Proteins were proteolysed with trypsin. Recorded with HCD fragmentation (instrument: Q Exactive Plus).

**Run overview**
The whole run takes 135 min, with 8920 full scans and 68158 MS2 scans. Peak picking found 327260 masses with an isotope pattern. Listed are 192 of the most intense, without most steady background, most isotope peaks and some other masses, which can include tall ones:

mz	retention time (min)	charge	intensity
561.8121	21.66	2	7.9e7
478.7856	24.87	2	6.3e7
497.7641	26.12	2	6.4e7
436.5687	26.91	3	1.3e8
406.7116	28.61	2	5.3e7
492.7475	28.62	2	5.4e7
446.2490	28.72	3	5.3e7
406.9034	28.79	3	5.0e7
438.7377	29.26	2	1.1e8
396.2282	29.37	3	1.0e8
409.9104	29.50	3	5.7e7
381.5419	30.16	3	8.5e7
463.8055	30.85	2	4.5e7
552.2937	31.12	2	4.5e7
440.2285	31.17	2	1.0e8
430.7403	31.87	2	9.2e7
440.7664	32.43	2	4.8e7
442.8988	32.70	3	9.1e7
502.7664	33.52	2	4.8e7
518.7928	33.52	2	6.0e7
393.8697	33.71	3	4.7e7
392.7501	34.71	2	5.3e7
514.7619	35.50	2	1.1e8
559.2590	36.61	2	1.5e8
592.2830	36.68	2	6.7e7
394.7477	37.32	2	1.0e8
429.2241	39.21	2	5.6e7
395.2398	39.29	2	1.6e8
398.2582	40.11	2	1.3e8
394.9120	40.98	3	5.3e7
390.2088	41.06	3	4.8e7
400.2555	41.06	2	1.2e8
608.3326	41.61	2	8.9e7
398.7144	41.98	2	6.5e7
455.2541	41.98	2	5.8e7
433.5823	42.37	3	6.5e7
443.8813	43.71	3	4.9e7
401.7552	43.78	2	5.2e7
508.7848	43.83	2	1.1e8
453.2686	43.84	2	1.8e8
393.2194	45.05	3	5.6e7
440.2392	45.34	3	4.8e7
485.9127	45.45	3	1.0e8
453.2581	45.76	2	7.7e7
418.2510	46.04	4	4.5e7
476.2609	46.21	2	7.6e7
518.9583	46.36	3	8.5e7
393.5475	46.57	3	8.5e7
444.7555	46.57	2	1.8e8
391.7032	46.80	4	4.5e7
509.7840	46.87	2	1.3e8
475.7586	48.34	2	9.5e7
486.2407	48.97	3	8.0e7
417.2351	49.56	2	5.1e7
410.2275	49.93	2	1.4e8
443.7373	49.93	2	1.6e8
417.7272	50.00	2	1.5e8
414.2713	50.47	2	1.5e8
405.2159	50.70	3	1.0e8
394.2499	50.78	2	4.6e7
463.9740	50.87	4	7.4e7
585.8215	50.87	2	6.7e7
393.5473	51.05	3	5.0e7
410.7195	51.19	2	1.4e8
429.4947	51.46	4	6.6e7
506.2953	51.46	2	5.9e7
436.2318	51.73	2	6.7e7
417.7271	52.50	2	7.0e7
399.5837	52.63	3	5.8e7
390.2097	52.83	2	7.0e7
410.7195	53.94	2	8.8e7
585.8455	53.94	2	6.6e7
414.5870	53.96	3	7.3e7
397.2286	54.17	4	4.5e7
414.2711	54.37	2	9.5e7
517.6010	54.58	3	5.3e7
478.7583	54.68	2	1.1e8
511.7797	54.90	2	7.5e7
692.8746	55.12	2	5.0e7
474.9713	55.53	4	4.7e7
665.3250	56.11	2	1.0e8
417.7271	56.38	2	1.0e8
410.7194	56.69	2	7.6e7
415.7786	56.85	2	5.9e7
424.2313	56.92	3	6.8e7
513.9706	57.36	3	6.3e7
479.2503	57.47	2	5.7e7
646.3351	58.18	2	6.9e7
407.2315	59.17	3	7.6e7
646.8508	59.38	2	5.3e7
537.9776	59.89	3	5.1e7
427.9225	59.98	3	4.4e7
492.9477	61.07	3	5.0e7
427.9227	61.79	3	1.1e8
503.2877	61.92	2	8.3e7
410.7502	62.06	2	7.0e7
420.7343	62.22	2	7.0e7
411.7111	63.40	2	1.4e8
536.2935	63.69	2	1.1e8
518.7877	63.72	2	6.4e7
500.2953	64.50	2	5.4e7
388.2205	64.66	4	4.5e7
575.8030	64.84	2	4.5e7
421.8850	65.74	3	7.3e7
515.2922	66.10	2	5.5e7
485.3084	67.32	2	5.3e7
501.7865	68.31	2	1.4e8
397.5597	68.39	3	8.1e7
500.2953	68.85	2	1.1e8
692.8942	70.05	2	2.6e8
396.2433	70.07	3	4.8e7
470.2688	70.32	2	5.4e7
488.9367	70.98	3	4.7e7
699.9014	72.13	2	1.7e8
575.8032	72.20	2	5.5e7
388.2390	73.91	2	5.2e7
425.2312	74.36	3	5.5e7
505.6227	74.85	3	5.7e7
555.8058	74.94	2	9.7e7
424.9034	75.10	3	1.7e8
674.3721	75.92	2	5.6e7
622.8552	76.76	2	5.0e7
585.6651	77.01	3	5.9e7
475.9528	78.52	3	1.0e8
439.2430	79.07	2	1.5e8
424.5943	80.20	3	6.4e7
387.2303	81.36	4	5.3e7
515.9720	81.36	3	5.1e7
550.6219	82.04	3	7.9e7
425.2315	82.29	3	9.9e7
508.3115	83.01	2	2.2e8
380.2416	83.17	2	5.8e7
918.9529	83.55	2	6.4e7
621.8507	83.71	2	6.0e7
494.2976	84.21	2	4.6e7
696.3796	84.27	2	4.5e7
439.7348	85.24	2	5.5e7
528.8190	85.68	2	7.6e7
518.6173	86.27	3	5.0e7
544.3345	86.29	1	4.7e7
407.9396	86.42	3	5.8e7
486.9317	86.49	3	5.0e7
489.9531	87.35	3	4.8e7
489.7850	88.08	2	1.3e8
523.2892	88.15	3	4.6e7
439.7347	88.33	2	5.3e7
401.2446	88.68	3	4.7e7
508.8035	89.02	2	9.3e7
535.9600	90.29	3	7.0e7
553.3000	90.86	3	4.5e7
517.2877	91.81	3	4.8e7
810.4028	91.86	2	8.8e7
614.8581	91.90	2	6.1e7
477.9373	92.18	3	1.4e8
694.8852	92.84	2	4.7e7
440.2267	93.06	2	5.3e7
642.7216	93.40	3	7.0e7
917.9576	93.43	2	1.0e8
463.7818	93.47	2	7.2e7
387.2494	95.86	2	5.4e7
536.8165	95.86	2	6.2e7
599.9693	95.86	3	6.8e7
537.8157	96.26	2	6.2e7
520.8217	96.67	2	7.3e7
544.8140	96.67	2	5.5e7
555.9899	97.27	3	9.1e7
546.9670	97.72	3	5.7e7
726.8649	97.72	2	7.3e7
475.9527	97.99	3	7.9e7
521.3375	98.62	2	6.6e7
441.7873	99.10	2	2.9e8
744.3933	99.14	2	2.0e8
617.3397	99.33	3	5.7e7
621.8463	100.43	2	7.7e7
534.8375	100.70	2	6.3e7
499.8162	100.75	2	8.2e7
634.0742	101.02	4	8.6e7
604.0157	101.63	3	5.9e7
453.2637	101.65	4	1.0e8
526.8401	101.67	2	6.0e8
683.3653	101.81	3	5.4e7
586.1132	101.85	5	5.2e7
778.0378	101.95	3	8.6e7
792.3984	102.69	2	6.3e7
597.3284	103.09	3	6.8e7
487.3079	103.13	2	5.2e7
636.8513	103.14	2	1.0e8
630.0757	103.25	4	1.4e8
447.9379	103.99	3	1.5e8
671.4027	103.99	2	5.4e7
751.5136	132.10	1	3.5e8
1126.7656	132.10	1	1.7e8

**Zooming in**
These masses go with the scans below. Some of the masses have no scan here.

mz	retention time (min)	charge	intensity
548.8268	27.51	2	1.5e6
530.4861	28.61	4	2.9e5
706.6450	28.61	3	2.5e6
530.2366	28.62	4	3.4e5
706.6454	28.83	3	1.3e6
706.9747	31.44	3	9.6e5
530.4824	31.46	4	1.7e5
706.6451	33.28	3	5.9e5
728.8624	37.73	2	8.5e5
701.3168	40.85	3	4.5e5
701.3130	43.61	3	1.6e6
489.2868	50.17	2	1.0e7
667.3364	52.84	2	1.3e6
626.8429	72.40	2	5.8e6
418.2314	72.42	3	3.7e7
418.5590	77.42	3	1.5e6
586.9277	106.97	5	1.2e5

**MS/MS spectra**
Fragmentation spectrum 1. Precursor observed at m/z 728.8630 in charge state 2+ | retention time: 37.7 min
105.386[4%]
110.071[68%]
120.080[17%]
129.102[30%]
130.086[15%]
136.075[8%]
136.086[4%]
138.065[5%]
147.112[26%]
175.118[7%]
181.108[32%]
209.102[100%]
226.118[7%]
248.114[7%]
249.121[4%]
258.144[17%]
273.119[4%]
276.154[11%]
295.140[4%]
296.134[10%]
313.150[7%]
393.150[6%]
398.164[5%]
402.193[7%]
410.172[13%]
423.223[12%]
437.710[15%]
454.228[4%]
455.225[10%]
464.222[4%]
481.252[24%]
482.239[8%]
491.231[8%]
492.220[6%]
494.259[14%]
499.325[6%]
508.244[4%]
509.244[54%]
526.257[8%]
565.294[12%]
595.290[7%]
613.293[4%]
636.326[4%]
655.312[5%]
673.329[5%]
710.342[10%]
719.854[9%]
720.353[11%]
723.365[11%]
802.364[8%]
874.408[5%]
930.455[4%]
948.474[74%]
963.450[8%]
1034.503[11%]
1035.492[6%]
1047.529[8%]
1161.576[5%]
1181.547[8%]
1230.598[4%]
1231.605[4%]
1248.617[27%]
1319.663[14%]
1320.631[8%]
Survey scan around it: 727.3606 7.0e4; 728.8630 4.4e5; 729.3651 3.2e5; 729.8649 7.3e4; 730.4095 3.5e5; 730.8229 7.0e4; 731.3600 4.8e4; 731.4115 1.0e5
Candidates, best first:
1) HASNVPQSAAAFEK (near certain, 99%)
Peak assignments: 110.07 (imm H); 120.08 (imm F); 129.10 (y1-H2O); 130.09 (y1-NH3); 147.11 (y1); 181.11 (a2); 209.10 (b2); 226.12 (internal-PQ); 258.14 (y2-H2O); 273.12 (internal-ASN); 276.15 (y2); 295.14 (internal-PQS-H2O); 296.13 (b3); 313.15 (internal-PQS); 393.15 (b4-NH3); 402.19 (b8-H2O^2); 410.17 (b4); 423.22 (y3); 437.71 (b9-H2O^2); 455.23 (internal-PQSAA); 481.25 (a5); 482.24 (b10^2); 491.23 (b5-H2O); 492.22 (b5-NH3); 494.26 (y4); 509.24 (b5); 526.26 (internal-PQSAAA); 565.29 (y5); 636.33 (y6); 719.85 (precursor-H2O^2); 720.35 (precursor-NH3^2); 723.37 (y7); 874.41 (b9-H2O); 930.46 (y9-H2O); 948.47 (y9); 963.45 (b10); 1034.50 (b11); 1047.53 (y10); 1161.58 (y11); 1181.55 (b12); 1230.60 (y12-H2O); 1231.61 (y12-NH3); 1248.62 (y12); 1319.66 (y13)

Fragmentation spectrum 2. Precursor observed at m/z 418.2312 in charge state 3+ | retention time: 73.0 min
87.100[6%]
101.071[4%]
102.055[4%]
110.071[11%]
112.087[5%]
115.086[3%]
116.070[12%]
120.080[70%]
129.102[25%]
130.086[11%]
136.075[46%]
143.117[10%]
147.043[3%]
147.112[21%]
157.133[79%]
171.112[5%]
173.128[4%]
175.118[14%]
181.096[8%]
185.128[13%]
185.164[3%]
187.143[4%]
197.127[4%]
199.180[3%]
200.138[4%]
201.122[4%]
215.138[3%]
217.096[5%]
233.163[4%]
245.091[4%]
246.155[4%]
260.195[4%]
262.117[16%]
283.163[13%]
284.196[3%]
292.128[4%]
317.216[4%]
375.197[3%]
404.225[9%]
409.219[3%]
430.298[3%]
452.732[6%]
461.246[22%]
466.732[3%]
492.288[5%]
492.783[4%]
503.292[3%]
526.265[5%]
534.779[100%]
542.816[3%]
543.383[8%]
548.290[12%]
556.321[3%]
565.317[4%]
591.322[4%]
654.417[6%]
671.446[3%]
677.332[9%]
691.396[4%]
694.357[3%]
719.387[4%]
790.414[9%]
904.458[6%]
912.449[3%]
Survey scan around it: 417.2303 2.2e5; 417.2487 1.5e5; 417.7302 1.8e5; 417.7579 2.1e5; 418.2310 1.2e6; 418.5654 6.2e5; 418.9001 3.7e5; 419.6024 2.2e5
Candidates, best first:
1) AIFNLEYRAR (near certain, 99%)
Peak assignments: 102.06 (imm E); 112.09 (imm R-NH3); 120.08 (imm F); 136.08 (imm Y); 157.13 (a2); 175.12 (y1); 185.13 (b2); 246.16 (y2); 262.12 (internal-FN); 283.16 (y4^2); 404.23 (y6^2); 452.73 (y7-NH3^2); 461.25 (y7^2); 526.27 (y8-NH3^2); 534.78 (y8^2); 548.29 (y4-NH3); 565.32 (y4); 591.32 (y9^2); 677.33 (y5-NH3); 694.36 (y5); 790.41 (y6-NH3); 904.46 (y7-NH3)

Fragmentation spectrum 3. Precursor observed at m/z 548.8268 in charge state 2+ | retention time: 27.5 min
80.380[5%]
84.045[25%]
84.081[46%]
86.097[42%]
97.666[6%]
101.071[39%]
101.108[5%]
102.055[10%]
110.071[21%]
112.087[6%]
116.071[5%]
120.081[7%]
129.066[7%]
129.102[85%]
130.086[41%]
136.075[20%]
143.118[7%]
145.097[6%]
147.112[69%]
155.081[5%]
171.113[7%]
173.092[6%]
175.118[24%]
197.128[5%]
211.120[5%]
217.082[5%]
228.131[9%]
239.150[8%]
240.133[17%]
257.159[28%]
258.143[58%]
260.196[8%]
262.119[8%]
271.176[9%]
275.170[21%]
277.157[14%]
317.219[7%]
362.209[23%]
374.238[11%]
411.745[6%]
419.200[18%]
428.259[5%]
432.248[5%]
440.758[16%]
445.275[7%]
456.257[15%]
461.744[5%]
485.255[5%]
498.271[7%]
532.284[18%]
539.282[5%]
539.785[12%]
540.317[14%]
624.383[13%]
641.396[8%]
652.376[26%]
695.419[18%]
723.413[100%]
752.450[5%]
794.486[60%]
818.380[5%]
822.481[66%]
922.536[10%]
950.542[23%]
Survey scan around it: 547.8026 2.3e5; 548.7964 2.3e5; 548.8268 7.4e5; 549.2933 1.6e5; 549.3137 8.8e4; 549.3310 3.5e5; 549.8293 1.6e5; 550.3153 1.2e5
Candidates, best first:
1) AREVPVAVQK (very likely, 95%)
Peak assignments: 84.05 (imm E-H2O); 84.08 (imm K-NH3); 101.07 (imm Q); 101.11 (imm K); 102.06 (imm E); 112.09 (imm R-NH3); 129.10 (y1-H2O); 130.09 (y1-NH3); 143.12 (internal-VA-CO); 147.11 (y1); 171.11 (internal-VA); 197.13 (internal-VP); 211.12 (b2-NH3); 257.16 (y2-H2O); 258.14 (y2-NH3); 275.17 (y2); 277.16 (b5^2); 362.21 (b7^2); 374.24 (y3); 411.75 (b8^2); 428.26 (a4); 445.28 (y4); 456.26 (b4); 540.32 (precursor-NH3^2); 624.38 (a6); 641.40 (y6); 652.38 (b6); 695.42 (a7); 723.41 (b7); 794.49 (a8); 822.48 (b8); 950.54 (b9)

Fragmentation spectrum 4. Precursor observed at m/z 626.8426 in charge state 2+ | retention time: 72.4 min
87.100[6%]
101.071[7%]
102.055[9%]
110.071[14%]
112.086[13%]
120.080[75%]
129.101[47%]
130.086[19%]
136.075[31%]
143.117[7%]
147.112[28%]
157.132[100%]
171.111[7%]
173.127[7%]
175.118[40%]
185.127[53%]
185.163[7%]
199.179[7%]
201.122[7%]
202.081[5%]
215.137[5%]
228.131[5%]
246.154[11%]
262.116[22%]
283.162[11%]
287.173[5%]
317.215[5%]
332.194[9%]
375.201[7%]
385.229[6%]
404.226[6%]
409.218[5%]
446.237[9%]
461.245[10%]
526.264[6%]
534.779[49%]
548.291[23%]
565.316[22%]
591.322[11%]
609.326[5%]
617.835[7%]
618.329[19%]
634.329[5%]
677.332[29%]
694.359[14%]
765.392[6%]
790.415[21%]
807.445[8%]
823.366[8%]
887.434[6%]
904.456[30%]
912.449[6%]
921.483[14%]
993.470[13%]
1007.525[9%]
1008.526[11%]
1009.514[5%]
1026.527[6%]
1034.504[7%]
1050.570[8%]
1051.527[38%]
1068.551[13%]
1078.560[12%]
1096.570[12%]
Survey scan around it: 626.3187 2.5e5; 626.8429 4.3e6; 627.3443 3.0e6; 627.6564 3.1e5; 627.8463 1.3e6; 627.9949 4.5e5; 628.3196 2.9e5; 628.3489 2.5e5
Same neutral mass as scan 2, at another charge. Shared peaks include scan 2's y1, y2, y4, y5, y6^2, y7^2, y8^2 and y9^2.
Candidates, best first:
1) AIFNLEYRAR (near certain, 99%)
Peak assignments: 102.06 (imm E); 112.09 (imm R-NH3); 120.08 (imm F); 136.08 (imm Y); 157.13 (a2); 175.12 (y1); 185.13 (b2); 228.13 (internal-NL); 246.15 (y2); 262.12 (internal-FN); 332.19 (b3); 375.20 (internal-IFN); 385.23 (y3-NH3); 404.23 (y6^2); 446.24 (b4); 461.25 (y7^2); 526.26 (y8-NH3^2); 534.78 (y8^2); 548.29 (y4-NH3); 565.32 (y4); 591.32 (y9^2); 617.84 (precursor-H2O^2); 618.33 (precursor-NH3^2); 677.33 (y5-NH3); 694.36 (y5); 790.42 (y6-NH3); 807.45 (y6); 904.46 (y7-NH3); 921.48 (y7); 1007.53 (b8); 1008.53 (b8 iso1); 1050.57 (a9); 1051.53 (y8-NH3); 1068.55 (y8); 1078.56 (b9)

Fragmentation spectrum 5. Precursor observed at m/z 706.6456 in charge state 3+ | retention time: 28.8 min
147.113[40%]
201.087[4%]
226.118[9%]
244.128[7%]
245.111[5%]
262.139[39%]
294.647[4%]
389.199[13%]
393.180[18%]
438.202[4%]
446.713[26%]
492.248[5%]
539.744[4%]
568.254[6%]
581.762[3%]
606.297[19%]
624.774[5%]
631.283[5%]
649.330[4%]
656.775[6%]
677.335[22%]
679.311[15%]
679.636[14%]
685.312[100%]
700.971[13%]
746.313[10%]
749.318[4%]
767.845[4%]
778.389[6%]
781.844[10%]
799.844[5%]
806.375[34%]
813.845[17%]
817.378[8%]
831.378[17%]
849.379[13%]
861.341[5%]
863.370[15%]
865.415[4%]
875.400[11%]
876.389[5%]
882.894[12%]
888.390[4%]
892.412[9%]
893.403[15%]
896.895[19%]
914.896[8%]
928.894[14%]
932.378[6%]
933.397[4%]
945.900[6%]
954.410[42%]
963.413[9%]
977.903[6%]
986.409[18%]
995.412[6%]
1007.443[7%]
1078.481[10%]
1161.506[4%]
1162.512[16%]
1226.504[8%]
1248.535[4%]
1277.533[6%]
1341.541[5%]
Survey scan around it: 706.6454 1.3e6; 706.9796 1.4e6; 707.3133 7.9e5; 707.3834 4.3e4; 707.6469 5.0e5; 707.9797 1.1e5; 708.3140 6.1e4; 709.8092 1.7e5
Candidates, best first:
1) RYQSAAESM[Oxidation]ADDREVMDK (near certain, 99%)
Peak assignments: 147.11 (y1); 201.09 (internal-AE); 244.13 (y2-H2O); 245.11 (y2-NH3); 262.14 (y2); 294.65 (b5-H2O^2); 389.20 (y6^2); 393.18 (y3); 438.20 (b8-H2O^2); 446.71 (y7^2); 492.25 (y4); 539.74 (y9^2); 606.30 (b5); 624.77 (y11-CH4SO^2); 656.78 (y11^2); 677.34 (b6); 685.31 (precursor-CH4SO^3); 700.97 (precursor-NH3^3); 749.32 (b13^2); 806.38 (b7); 813.85 (b14^2); 863.37 (b15^2); 865.42 (a8); 875.40 (b8-H2O); 876.39 (b8-NH3); 892.41 (y7); 893.40 (b8); 928.89 (b16^2); 977.90 (b17-NH3^2); 986.41 (b17^2); 1007.44 (y8); 1078.48 (y9); 1162.51 (b11-CH4SO); 1226.50 (b11); 1277.53 (b12-CH4SO); 1341.54 (b12)

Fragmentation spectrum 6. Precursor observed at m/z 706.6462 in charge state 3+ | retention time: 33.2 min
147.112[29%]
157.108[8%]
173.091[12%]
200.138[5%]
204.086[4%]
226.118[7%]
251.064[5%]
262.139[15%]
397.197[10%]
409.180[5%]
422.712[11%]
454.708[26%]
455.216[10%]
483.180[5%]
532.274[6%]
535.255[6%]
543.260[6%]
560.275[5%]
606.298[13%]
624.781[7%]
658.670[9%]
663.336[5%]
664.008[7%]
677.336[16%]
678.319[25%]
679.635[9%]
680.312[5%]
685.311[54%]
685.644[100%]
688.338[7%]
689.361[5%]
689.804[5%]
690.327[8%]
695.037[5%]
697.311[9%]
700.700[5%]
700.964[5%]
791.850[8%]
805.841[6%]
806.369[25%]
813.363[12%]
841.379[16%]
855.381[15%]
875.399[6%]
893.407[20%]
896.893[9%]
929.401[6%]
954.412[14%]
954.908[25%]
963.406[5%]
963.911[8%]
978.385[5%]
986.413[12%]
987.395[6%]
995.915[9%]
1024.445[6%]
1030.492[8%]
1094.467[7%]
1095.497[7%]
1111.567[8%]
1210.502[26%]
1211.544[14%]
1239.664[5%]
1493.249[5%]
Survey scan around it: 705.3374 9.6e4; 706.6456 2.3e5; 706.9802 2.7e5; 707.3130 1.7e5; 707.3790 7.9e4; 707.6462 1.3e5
The same precursor as scan 5, but 4 min later. A modification may sit on another residue here, which would move the fragments between the two sites. Shared peaks include scan 5's b5, b6, b7, b8, b17^2, y1 and y2.
Candidates, best first:
1) RYQSAAESMADDREVM[Oxidation]DK (near certain, 99%)
Peak assignments: 147.11 (y1); 262.14 (y2); 397.20 (y6^2); 409.18 (y3); 422.71 (y7-CH4SO^2); 454.71 (y7^2); 535.26 (b4); 606.30 (b5); 677.34 (b6); 685.31 (precursor-CH4SO^3); 685.64 (precursor-CH4SO^3 iso1); 700.96 (precursor-NH3^3); 805.84 (b14^2); 806.37 (b7); 855.38 (b15^2); 875.40 (b8-H2O); 893.41 (b8); 986.41 (b17^2); 1024.45 (b9); 1094.47 (y9); 1095.50 (b10); 1210.50 (b11)

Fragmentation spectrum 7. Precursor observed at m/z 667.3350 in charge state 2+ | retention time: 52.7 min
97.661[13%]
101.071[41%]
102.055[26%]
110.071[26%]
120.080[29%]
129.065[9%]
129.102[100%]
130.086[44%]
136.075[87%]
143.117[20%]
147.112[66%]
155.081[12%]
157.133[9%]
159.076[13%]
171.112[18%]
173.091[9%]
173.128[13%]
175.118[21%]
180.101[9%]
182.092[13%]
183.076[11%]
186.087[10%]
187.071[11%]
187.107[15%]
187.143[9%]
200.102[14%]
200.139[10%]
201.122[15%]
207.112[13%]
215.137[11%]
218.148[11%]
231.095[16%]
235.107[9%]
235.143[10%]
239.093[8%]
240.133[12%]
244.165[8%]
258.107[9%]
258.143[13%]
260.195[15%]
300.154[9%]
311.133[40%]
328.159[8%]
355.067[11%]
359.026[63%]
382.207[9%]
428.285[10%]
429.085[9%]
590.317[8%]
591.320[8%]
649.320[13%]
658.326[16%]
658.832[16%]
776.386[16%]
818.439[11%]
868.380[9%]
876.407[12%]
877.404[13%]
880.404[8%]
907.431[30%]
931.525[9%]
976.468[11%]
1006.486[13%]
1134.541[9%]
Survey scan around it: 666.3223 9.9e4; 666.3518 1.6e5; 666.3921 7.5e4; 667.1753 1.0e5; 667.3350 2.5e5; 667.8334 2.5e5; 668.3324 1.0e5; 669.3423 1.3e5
Candidates, best first:
1) QAQVMQQEMLK (very likely, 90%)
Peak assignments: 101.07 (a1); 102.06 (imm E); 129.10 (y1-H2O); 130.09 (y1-NH3); 147.11 (y1); 182.09 (b2-H2O); 183.08 (b2-NH3); 200.10 (b2); 260.20 (y2); 311.13 (b3-NH3); 328.16 (b3); 658.33 (precursor-H2O^2); 658.83 (precursor-H2O^2 iso1); 776.39 (y6); 907.43 (y7)

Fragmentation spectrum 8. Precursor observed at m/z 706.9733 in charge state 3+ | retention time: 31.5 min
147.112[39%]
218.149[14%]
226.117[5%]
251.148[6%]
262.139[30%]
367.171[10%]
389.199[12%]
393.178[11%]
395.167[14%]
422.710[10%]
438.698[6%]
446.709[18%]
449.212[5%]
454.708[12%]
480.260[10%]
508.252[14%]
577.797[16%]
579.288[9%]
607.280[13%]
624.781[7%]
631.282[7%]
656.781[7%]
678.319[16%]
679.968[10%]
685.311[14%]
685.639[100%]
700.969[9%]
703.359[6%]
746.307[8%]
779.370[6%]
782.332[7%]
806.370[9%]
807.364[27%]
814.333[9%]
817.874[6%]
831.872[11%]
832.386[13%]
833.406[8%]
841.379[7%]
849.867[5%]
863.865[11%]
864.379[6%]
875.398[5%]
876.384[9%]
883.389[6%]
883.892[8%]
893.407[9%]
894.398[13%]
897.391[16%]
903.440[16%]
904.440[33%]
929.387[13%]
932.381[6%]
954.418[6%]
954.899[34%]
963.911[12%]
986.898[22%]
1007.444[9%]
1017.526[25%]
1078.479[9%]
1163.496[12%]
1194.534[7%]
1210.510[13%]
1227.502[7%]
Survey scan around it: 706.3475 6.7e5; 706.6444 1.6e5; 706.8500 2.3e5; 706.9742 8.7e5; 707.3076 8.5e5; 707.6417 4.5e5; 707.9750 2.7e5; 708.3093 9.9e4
Compared with scan 6, the neutral mass is about 0.98 Da heavier. Shared peaks include scan 6's y1 and y2. Moved by the same mass, divided by the ion's charge: that scan's b5 to 607.28, b6 to 678.32, b7 to 807.36, b8 to 894.40, b17^2 to 986.90.
Candidates, best first:
1) RYQ[Deamidated]SAAESM[Oxidation]ADDREVMDK (very likely, 95%)
Peak assignments: 147.11 (y1); 262.14 (y2); 389.20 (y6^2); 393.18 (y3); 438.70 (b8-H2O^2); 446.71 (y7^2); 449.21 (b3); 579.29 (a5); 607.28 (b5); 624.78 (y11-CH4SO^2); 656.78 (y11^2); 678.32 (b6); 685.64 (precursor-CH4SO^3); 700.97 (precursor-H2O^3); 779.37 (a7); 807.36 (b7); 814.33 (b14^2); 863.87 (b15^2); 875.40 (y7-NH3); 876.38 (b8-H2O); 894.40 (b8); 929.39 (b16^2); 986.90 (b17^2); 1007.44 (y8); 1078.48 (y9); 1163.50 (b11-CH4SO); 1227.50 (b11)

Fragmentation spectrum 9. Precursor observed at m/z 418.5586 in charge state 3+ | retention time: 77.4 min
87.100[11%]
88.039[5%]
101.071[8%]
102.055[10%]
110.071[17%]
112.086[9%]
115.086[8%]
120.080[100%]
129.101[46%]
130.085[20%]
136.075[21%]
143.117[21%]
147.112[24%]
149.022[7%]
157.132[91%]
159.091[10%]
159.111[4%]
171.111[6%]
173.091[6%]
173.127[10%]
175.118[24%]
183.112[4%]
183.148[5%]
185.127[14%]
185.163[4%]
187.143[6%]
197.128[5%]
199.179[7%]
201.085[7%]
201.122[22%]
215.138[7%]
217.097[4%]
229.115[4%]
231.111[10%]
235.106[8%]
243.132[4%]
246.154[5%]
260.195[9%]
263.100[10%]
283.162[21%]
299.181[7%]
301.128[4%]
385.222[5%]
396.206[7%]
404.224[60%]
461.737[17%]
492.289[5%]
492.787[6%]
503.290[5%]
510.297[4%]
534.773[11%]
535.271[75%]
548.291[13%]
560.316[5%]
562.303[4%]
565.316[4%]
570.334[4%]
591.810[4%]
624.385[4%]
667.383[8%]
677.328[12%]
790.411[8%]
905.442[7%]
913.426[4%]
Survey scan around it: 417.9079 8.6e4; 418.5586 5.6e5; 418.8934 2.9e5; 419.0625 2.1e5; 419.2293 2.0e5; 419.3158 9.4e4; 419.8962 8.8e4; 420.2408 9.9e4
Relative to scan 2, this peptide measures about 0.98 Da heavier. Recurring here: that scan's b2, y1, y2, y4, y4^2 and y6^2. Shifted by that mass, divided by the ion's charge: scan 2's y7^2 to 461.74, y8^2 to 535.27, y9^2 to 591.81.
Candidates, best first:
1) AIFN[Deamidated]LEYRAR (near certain, 99%)
Peak assignments: 102.06 (imm E); 112.09 (imm R-NH3); 120.08 (imm F); 136.08 (imm Y); 157.13 (a2); 175.12 (y1); 185.13 (b2); 201.12 (internal-N[Deamidated]L-CO); 215.14 (internal-LE-CO); 229.12 (internal-N[Deamidated]L); 235.11 (internal-FN[Deamidated]-CO); 243.13 (internal-LE); 246.15 (y2); 263.10 (internal-FN[Deamidated]); 283.16 (y4^2); 404.22 (y6^2); 461.74 (y7^2); 535.27 (y8^2); 548.29 (y4-NH3); 565.32 (y4); 591.81 (y9^2); 677.33 (y5-NH3); 790.41 (y6-NH3); 905.44 (y7-NH3)

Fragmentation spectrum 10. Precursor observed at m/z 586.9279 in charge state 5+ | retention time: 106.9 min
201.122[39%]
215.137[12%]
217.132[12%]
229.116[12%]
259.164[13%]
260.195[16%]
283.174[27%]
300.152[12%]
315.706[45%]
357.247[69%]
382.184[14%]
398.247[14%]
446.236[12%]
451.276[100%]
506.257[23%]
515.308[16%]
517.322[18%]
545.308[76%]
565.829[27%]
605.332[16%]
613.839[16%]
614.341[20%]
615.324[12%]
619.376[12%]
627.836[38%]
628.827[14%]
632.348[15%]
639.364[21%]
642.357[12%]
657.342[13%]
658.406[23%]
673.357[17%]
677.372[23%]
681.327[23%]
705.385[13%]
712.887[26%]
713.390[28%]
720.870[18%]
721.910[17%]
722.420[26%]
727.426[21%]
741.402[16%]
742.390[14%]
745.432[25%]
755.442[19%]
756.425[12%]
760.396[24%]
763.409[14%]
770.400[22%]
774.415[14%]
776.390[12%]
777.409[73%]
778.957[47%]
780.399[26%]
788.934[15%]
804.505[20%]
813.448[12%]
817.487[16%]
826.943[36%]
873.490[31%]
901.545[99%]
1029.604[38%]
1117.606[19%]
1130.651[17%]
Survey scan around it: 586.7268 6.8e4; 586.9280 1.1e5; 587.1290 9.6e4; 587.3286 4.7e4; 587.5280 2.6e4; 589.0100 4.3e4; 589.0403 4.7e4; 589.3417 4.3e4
Candidates, best first:
1) IQRFLSQPFHVAEVFTGAPGKYVPLK isolated at M+1 (near certain, 99%)
Peak assignments: 201.12 (internal-LS); 229.12 (internal-EV); 260.20 (y2); 283.17 (internal-PGK); 300.15 (internal-VAE); 357.25 (y3); 382.18 (internal-PFH); 398.25 (b3); 446.24 (internal-PGKY); 451.28 (y8^2); 515.31 (y10^2); 545.31 (internal-PGKYV); 565.83 (y11^2); 619.38 (y5); 627.84 (b10^2); 639.36 (y12^2); 642.36 (internal-PGKYVP); 658.41 (b5); 677.37 (b11^2); 681.33 (internal-PFHVAE); 712.89 (b12^2); 713.39 (b12^2 iso1); 727.43 (b6-H2O); 745.43 (b6); 777.41 (b13^2); 788.93 (y15^2); 826.94 (b14^2); 873.49 (b7); 901.55 (y8); 1029.60 (y10); 1117.61 (b9); 1130.65 (y11)

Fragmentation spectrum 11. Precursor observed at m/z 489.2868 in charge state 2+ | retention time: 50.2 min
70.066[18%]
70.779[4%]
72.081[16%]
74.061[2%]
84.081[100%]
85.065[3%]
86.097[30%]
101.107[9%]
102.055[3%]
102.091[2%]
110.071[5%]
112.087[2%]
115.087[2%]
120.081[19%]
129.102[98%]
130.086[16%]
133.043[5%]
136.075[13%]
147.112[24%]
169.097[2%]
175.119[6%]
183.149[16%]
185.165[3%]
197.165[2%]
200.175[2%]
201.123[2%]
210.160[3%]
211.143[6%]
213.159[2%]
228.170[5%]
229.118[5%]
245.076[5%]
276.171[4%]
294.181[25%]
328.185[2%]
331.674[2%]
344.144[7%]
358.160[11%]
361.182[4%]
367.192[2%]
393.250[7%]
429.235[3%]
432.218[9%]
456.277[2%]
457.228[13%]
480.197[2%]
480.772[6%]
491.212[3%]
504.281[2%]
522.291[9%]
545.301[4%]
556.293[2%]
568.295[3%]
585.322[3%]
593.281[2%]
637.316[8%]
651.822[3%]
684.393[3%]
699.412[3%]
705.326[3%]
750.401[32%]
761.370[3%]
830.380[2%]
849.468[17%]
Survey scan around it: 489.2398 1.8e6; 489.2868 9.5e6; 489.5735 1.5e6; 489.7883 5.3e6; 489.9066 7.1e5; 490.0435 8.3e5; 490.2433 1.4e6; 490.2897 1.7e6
Candidates, best first:
1) KVIDFIDK (very likely, 90%)
Peak assignments: 72.08 (imm V); 84.08 (imm K-NH3); 86.10 (imm L/I); 101.11 (a1); 120.08 (imm F); 129.10 (y1-H2O); 130.09 (y1-NH3); 147.11 (y1); 200.18 (a2); 210.16 (b2-H2O); 211.14 (b2-NH3); 228.17 (b2); 328.19 (internal-VID); 367.19 (y6-NH3^2); 456.28 (b4); 480.77 (precursor-NH3^2); 491.21 (internal-DFID); 504.28 (y4-H2O); 522.29 (y4); 637.32 (y5); 699.41 (b6-NH3); 750.40 (y6); 849.47 (y7)

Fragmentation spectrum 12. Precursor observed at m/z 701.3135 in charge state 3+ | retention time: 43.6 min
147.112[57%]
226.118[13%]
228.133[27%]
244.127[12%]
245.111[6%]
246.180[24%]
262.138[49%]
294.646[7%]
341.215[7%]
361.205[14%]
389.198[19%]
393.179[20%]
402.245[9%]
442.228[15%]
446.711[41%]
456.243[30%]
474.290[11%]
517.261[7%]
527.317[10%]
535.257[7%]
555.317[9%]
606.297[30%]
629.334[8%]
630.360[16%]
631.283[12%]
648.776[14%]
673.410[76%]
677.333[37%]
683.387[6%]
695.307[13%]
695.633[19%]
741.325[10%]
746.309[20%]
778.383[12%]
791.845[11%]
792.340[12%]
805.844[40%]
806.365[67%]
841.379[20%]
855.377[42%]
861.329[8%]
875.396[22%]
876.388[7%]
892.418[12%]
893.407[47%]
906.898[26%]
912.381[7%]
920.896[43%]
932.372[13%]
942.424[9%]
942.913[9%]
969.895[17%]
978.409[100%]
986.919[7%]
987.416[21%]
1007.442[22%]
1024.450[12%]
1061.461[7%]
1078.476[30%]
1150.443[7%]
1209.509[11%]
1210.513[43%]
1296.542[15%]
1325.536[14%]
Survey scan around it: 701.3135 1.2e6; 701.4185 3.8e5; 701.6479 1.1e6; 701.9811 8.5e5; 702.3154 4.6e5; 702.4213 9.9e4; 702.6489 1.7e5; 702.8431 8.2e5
Against scan 5, the neutral mass is about 16.00 Da lighter. Recurring here: that scan's y1, y2, y3, y6^2, y7, y7^2, y8 and y9. Shifted by that mass, divided by the ion's charge: that scan's b11 to 1210.51, b12 to 1325.54, b13^2 to 741.33, b14^2 to 805.84, b15^2 to 855.38.
Candidates, best first:
1) RYQSAAESMADDREVMDK (near certain, 99%)
Peak assignments: 147.11 (y1); 244.13 (y2-H2O); 245.11 (y2-NH3); 262.14 (y2); 294.65 (b5-H2O^2); 389.20 (y6^2); 393.18 (y3); 446.71 (y7^2); 535.26 (b4); 606.30 (b5); 648.78 (y11^2); 677.33 (b6); 695.31 (precursor-H2O^3); 695.63 (precursor-NH3^3); 741.33 (b13^2); 805.84 (b14^2); 855.38 (b15^2); 875.40 (b8-H2O); 876.39 (b8-NH3); 892.42 (y7); 893.41 (b8); 912.38 (b16-NH3^2); 920.90 (b16^2); 969.90 (b17-NH3^2); 978.41 (b17^2); 1007.44 (y8); 1024.45 (b9); 1061.46 (y9-NH3); 1078.48 (y9); 1209.51 (y10); 1210.51 (b11); 1296.54 (y11); 1325.54 (b12)

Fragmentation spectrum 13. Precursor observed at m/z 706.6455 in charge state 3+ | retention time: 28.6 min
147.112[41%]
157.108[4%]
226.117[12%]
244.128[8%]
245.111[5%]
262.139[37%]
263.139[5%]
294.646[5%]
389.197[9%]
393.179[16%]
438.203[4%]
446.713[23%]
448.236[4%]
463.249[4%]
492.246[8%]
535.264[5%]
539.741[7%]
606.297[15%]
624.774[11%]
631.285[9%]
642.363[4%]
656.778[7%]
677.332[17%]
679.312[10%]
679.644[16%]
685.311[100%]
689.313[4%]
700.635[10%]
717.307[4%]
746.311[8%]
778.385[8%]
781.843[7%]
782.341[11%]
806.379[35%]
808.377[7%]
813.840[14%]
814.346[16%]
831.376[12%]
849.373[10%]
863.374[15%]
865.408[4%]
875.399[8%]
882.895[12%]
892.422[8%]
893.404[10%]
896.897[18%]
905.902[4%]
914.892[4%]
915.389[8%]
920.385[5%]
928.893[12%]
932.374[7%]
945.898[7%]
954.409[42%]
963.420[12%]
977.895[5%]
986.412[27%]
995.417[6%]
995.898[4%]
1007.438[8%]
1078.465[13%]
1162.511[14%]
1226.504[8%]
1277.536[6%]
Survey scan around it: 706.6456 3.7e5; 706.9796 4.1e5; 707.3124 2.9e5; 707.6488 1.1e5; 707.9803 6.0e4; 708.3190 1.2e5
Same precursor as scan 5 and at about the same time. Recurring here: that scan's y4, y6^2, y7, y7^2, y8, y9, y9^2 and y11^2.
Candidates, best first:
1) RYQSAAESM[Oxidation]ADDREVMDK (near certain, 99%)
Peak assignments: 147.11 (y1); 244.13 (y2-H2O); 245.11 (y2-NH3); 262.14 (y2); 294.65 (b5-H2O^2); 389.20 (y6^2); 393.18 (y3); 438.20 (b8-H2O^2); 446.71 (y7^2); 448.24 (b3); 492.25 (y4); 535.26 (b4); 539.74 (y9^2); 606.30 (b5); 624.77 (y11-CH4SO^2); 656.78 (y11^2); 677.33 (b6); 685.31 (precursor-CH4SO^3); 700.64 (precursor-H2O^3); 778.39 (a7); 806.38 (b7); 813.84 (b14^2); 814.35 (b14^2 iso1); 863.37 (b15^2); 865.41 (a8); 875.40 (b8-H2O); 892.42 (y7); 893.40 (b8); 920.39 (b16-NH3^2); 928.89 (b16^2); 977.90 (b17-NH3^2); 986.41 (b17^2); 1007.44 (y8); 1078.47 (y9); 1162.51 (b11-CH4SO); 1226.50 (b11); 1277.54 (b12-CH4SO)

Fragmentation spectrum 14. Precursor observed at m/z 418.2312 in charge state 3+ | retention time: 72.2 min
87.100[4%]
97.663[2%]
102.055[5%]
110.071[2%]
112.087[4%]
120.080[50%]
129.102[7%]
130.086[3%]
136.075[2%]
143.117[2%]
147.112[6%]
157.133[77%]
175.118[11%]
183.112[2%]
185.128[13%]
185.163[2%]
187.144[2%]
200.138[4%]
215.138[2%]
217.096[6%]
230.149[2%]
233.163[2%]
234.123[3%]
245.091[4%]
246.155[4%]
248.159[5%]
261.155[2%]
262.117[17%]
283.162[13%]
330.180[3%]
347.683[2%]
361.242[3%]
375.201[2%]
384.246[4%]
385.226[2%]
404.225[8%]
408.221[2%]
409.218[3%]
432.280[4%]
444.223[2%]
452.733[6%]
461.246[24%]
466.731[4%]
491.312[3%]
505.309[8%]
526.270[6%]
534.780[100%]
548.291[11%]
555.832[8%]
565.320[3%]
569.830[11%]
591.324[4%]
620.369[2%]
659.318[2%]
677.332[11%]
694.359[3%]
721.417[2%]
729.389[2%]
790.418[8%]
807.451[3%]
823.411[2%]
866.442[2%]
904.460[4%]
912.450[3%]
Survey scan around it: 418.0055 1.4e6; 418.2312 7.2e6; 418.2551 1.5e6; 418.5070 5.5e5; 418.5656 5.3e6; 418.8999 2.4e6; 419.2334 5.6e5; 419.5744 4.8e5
The same precursor as scan 2. Shared peaks include that scan's y2, y4, y4^2, y5, y6^2, y7^2, y8^2 and y9^2.
Candidates, best first:
1) AIFNLEYRAR (near certain, 99%)
Peak assignments: 102.06 (imm E); 112.09 (imm R-NH3); 120.08 (imm F); 136.08 (imm Y); 157.13 (a2); 175.12 (y1); 185.13 (b2); 234.12 (internal-FN-CO); 246.16 (y2); 262.12 (internal-FN); 283.16 (y4^2); 347.68 (y5^2); 375.20 (internal-IFN); 384.25 (y3-H2O); 385.23 (y3-NH3); 404.23 (y6^2); 452.73 (y7-NH3^2); 461.25 (y7^2); 526.27 (y8-NH3^2); 534.78 (y8^2); 548.29 (y4-NH3); 565.32 (y4); 591.32 (y9^2); 677.33 (y5-NH3); 694.36 (y5); 790.42 (y6-NH3); 807.45 (y6); 904.46 (y7-NH3)

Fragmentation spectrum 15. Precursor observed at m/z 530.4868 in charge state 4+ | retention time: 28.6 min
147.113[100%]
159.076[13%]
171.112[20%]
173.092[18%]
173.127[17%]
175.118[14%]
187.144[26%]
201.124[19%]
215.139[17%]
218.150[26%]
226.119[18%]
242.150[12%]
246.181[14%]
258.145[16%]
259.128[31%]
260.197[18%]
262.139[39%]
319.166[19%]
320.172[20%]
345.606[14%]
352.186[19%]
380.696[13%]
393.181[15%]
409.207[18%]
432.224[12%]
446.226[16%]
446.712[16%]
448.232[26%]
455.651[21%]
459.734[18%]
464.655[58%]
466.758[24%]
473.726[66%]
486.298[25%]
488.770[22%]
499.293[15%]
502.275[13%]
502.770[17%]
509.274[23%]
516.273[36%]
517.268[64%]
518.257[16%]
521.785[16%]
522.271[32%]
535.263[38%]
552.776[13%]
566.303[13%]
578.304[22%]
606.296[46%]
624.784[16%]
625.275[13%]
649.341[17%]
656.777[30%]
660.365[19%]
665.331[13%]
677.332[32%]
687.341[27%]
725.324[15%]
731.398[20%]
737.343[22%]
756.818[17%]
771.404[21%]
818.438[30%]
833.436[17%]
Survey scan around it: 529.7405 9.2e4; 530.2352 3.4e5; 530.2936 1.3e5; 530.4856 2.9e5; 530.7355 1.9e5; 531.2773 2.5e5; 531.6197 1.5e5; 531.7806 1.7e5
Candidates, best first:
1) RYQSAAESM[Oxidation]ADDREVMDK isolated at M+1 (near certain, 99%)
Peak assignments: 147.11 (y1); 259.13 (b4-H2O^2); 262.14 (y2); 320.17 (b2); 393.18 (y3); 446.71 (y7^2); 448.23 (b3); 535.26 (b4); 578.30 (a5); 606.30 (b5); 649.34 (a6); 656.78 (y11^2); 677.33 (b6); 756.82 (y13^2)

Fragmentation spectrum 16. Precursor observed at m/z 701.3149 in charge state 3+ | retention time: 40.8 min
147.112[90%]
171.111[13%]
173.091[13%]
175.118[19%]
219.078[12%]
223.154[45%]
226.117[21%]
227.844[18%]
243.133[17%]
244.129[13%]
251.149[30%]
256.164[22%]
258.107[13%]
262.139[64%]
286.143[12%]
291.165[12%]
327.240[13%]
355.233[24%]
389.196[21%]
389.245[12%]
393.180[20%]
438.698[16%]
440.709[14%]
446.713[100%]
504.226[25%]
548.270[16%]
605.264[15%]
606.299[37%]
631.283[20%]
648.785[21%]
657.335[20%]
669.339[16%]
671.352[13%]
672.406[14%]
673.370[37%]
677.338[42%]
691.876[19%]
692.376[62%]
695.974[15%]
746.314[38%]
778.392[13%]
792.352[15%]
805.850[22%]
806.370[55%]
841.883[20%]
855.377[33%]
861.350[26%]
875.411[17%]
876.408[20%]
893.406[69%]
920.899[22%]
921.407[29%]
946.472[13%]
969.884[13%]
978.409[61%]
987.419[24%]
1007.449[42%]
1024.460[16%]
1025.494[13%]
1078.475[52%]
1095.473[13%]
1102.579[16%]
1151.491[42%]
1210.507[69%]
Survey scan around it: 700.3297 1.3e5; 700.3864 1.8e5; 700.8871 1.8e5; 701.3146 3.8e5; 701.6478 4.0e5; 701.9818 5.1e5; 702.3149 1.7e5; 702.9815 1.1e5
The same precursor as scan 12, but 3 min earlier. Recurring here: scan 12's y1, y2, y3, y6^2, y7^2, y8, y9 and y11^2.
Candidates, best first:
1) RYQSAAESMADDREVMDK (near certain, 99%)
Peak assignments: 147.11 (y1); 219.08 (internal-SM); 244.13 (y2-H2O); 262.14 (y2); 389.20 (y6^2); 393.18 (y3); 438.70 (b8-NH3^2); 446.71 (y7^2); 504.23 (y8^2); 605.26 (y10^2); 606.30 (b5); 648.79 (y11^2); 677.34 (b6); 805.85 (b14^2); 806.37 (b7); 855.38 (b15^2); 875.41 (b8-H2O); 893.41 (b8); 920.90 (b16^2); 921.41 (b16^2 iso1); 969.88 (b17-NH3^2); 978.41 (b17^2); 1007.45 (y8); 1024.46 (b9); 1078.48 (y9); 1095.47 (b10); 1210.51 (b11)

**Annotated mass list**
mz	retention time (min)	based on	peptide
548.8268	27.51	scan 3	AREVPVAVQK
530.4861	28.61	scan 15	RYQSAAESM[Oxidation]ADDREVMDK isolated at M+1
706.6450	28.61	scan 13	RYQSAAESM[Oxidation]ADDREVMDK
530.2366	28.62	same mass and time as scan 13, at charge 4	RYQSAAESM[Oxidation]ADDREVMDK
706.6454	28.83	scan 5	RYQSAAESM[Oxidation]ADDREVMDK
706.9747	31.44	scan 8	RYQ[Deamidated]SAAESM[Oxidation]ADDREVMDK
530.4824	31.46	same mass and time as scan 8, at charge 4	RYQ[Deamidated]SAAESM[Oxidation]ADDREVMDK
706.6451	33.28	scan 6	RYQSAAESMADDREVM[Oxidation]DK
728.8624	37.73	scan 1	HASNVPQSAAAFEK
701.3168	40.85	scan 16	RYQSAAESMADDREVMDK
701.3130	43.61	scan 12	RYQSAAESMADDREVMDK
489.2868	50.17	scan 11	KVIDFIDK
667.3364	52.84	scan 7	QAQVMQQEMLK
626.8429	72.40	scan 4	AIFNLEYRAR
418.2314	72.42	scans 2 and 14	AIFNLEYRAR
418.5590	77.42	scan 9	AIFN[Deamidated]LEYRAR
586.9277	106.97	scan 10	IQRFLSQPFHVAEVFTGAPGKYVPLK isolated at M+1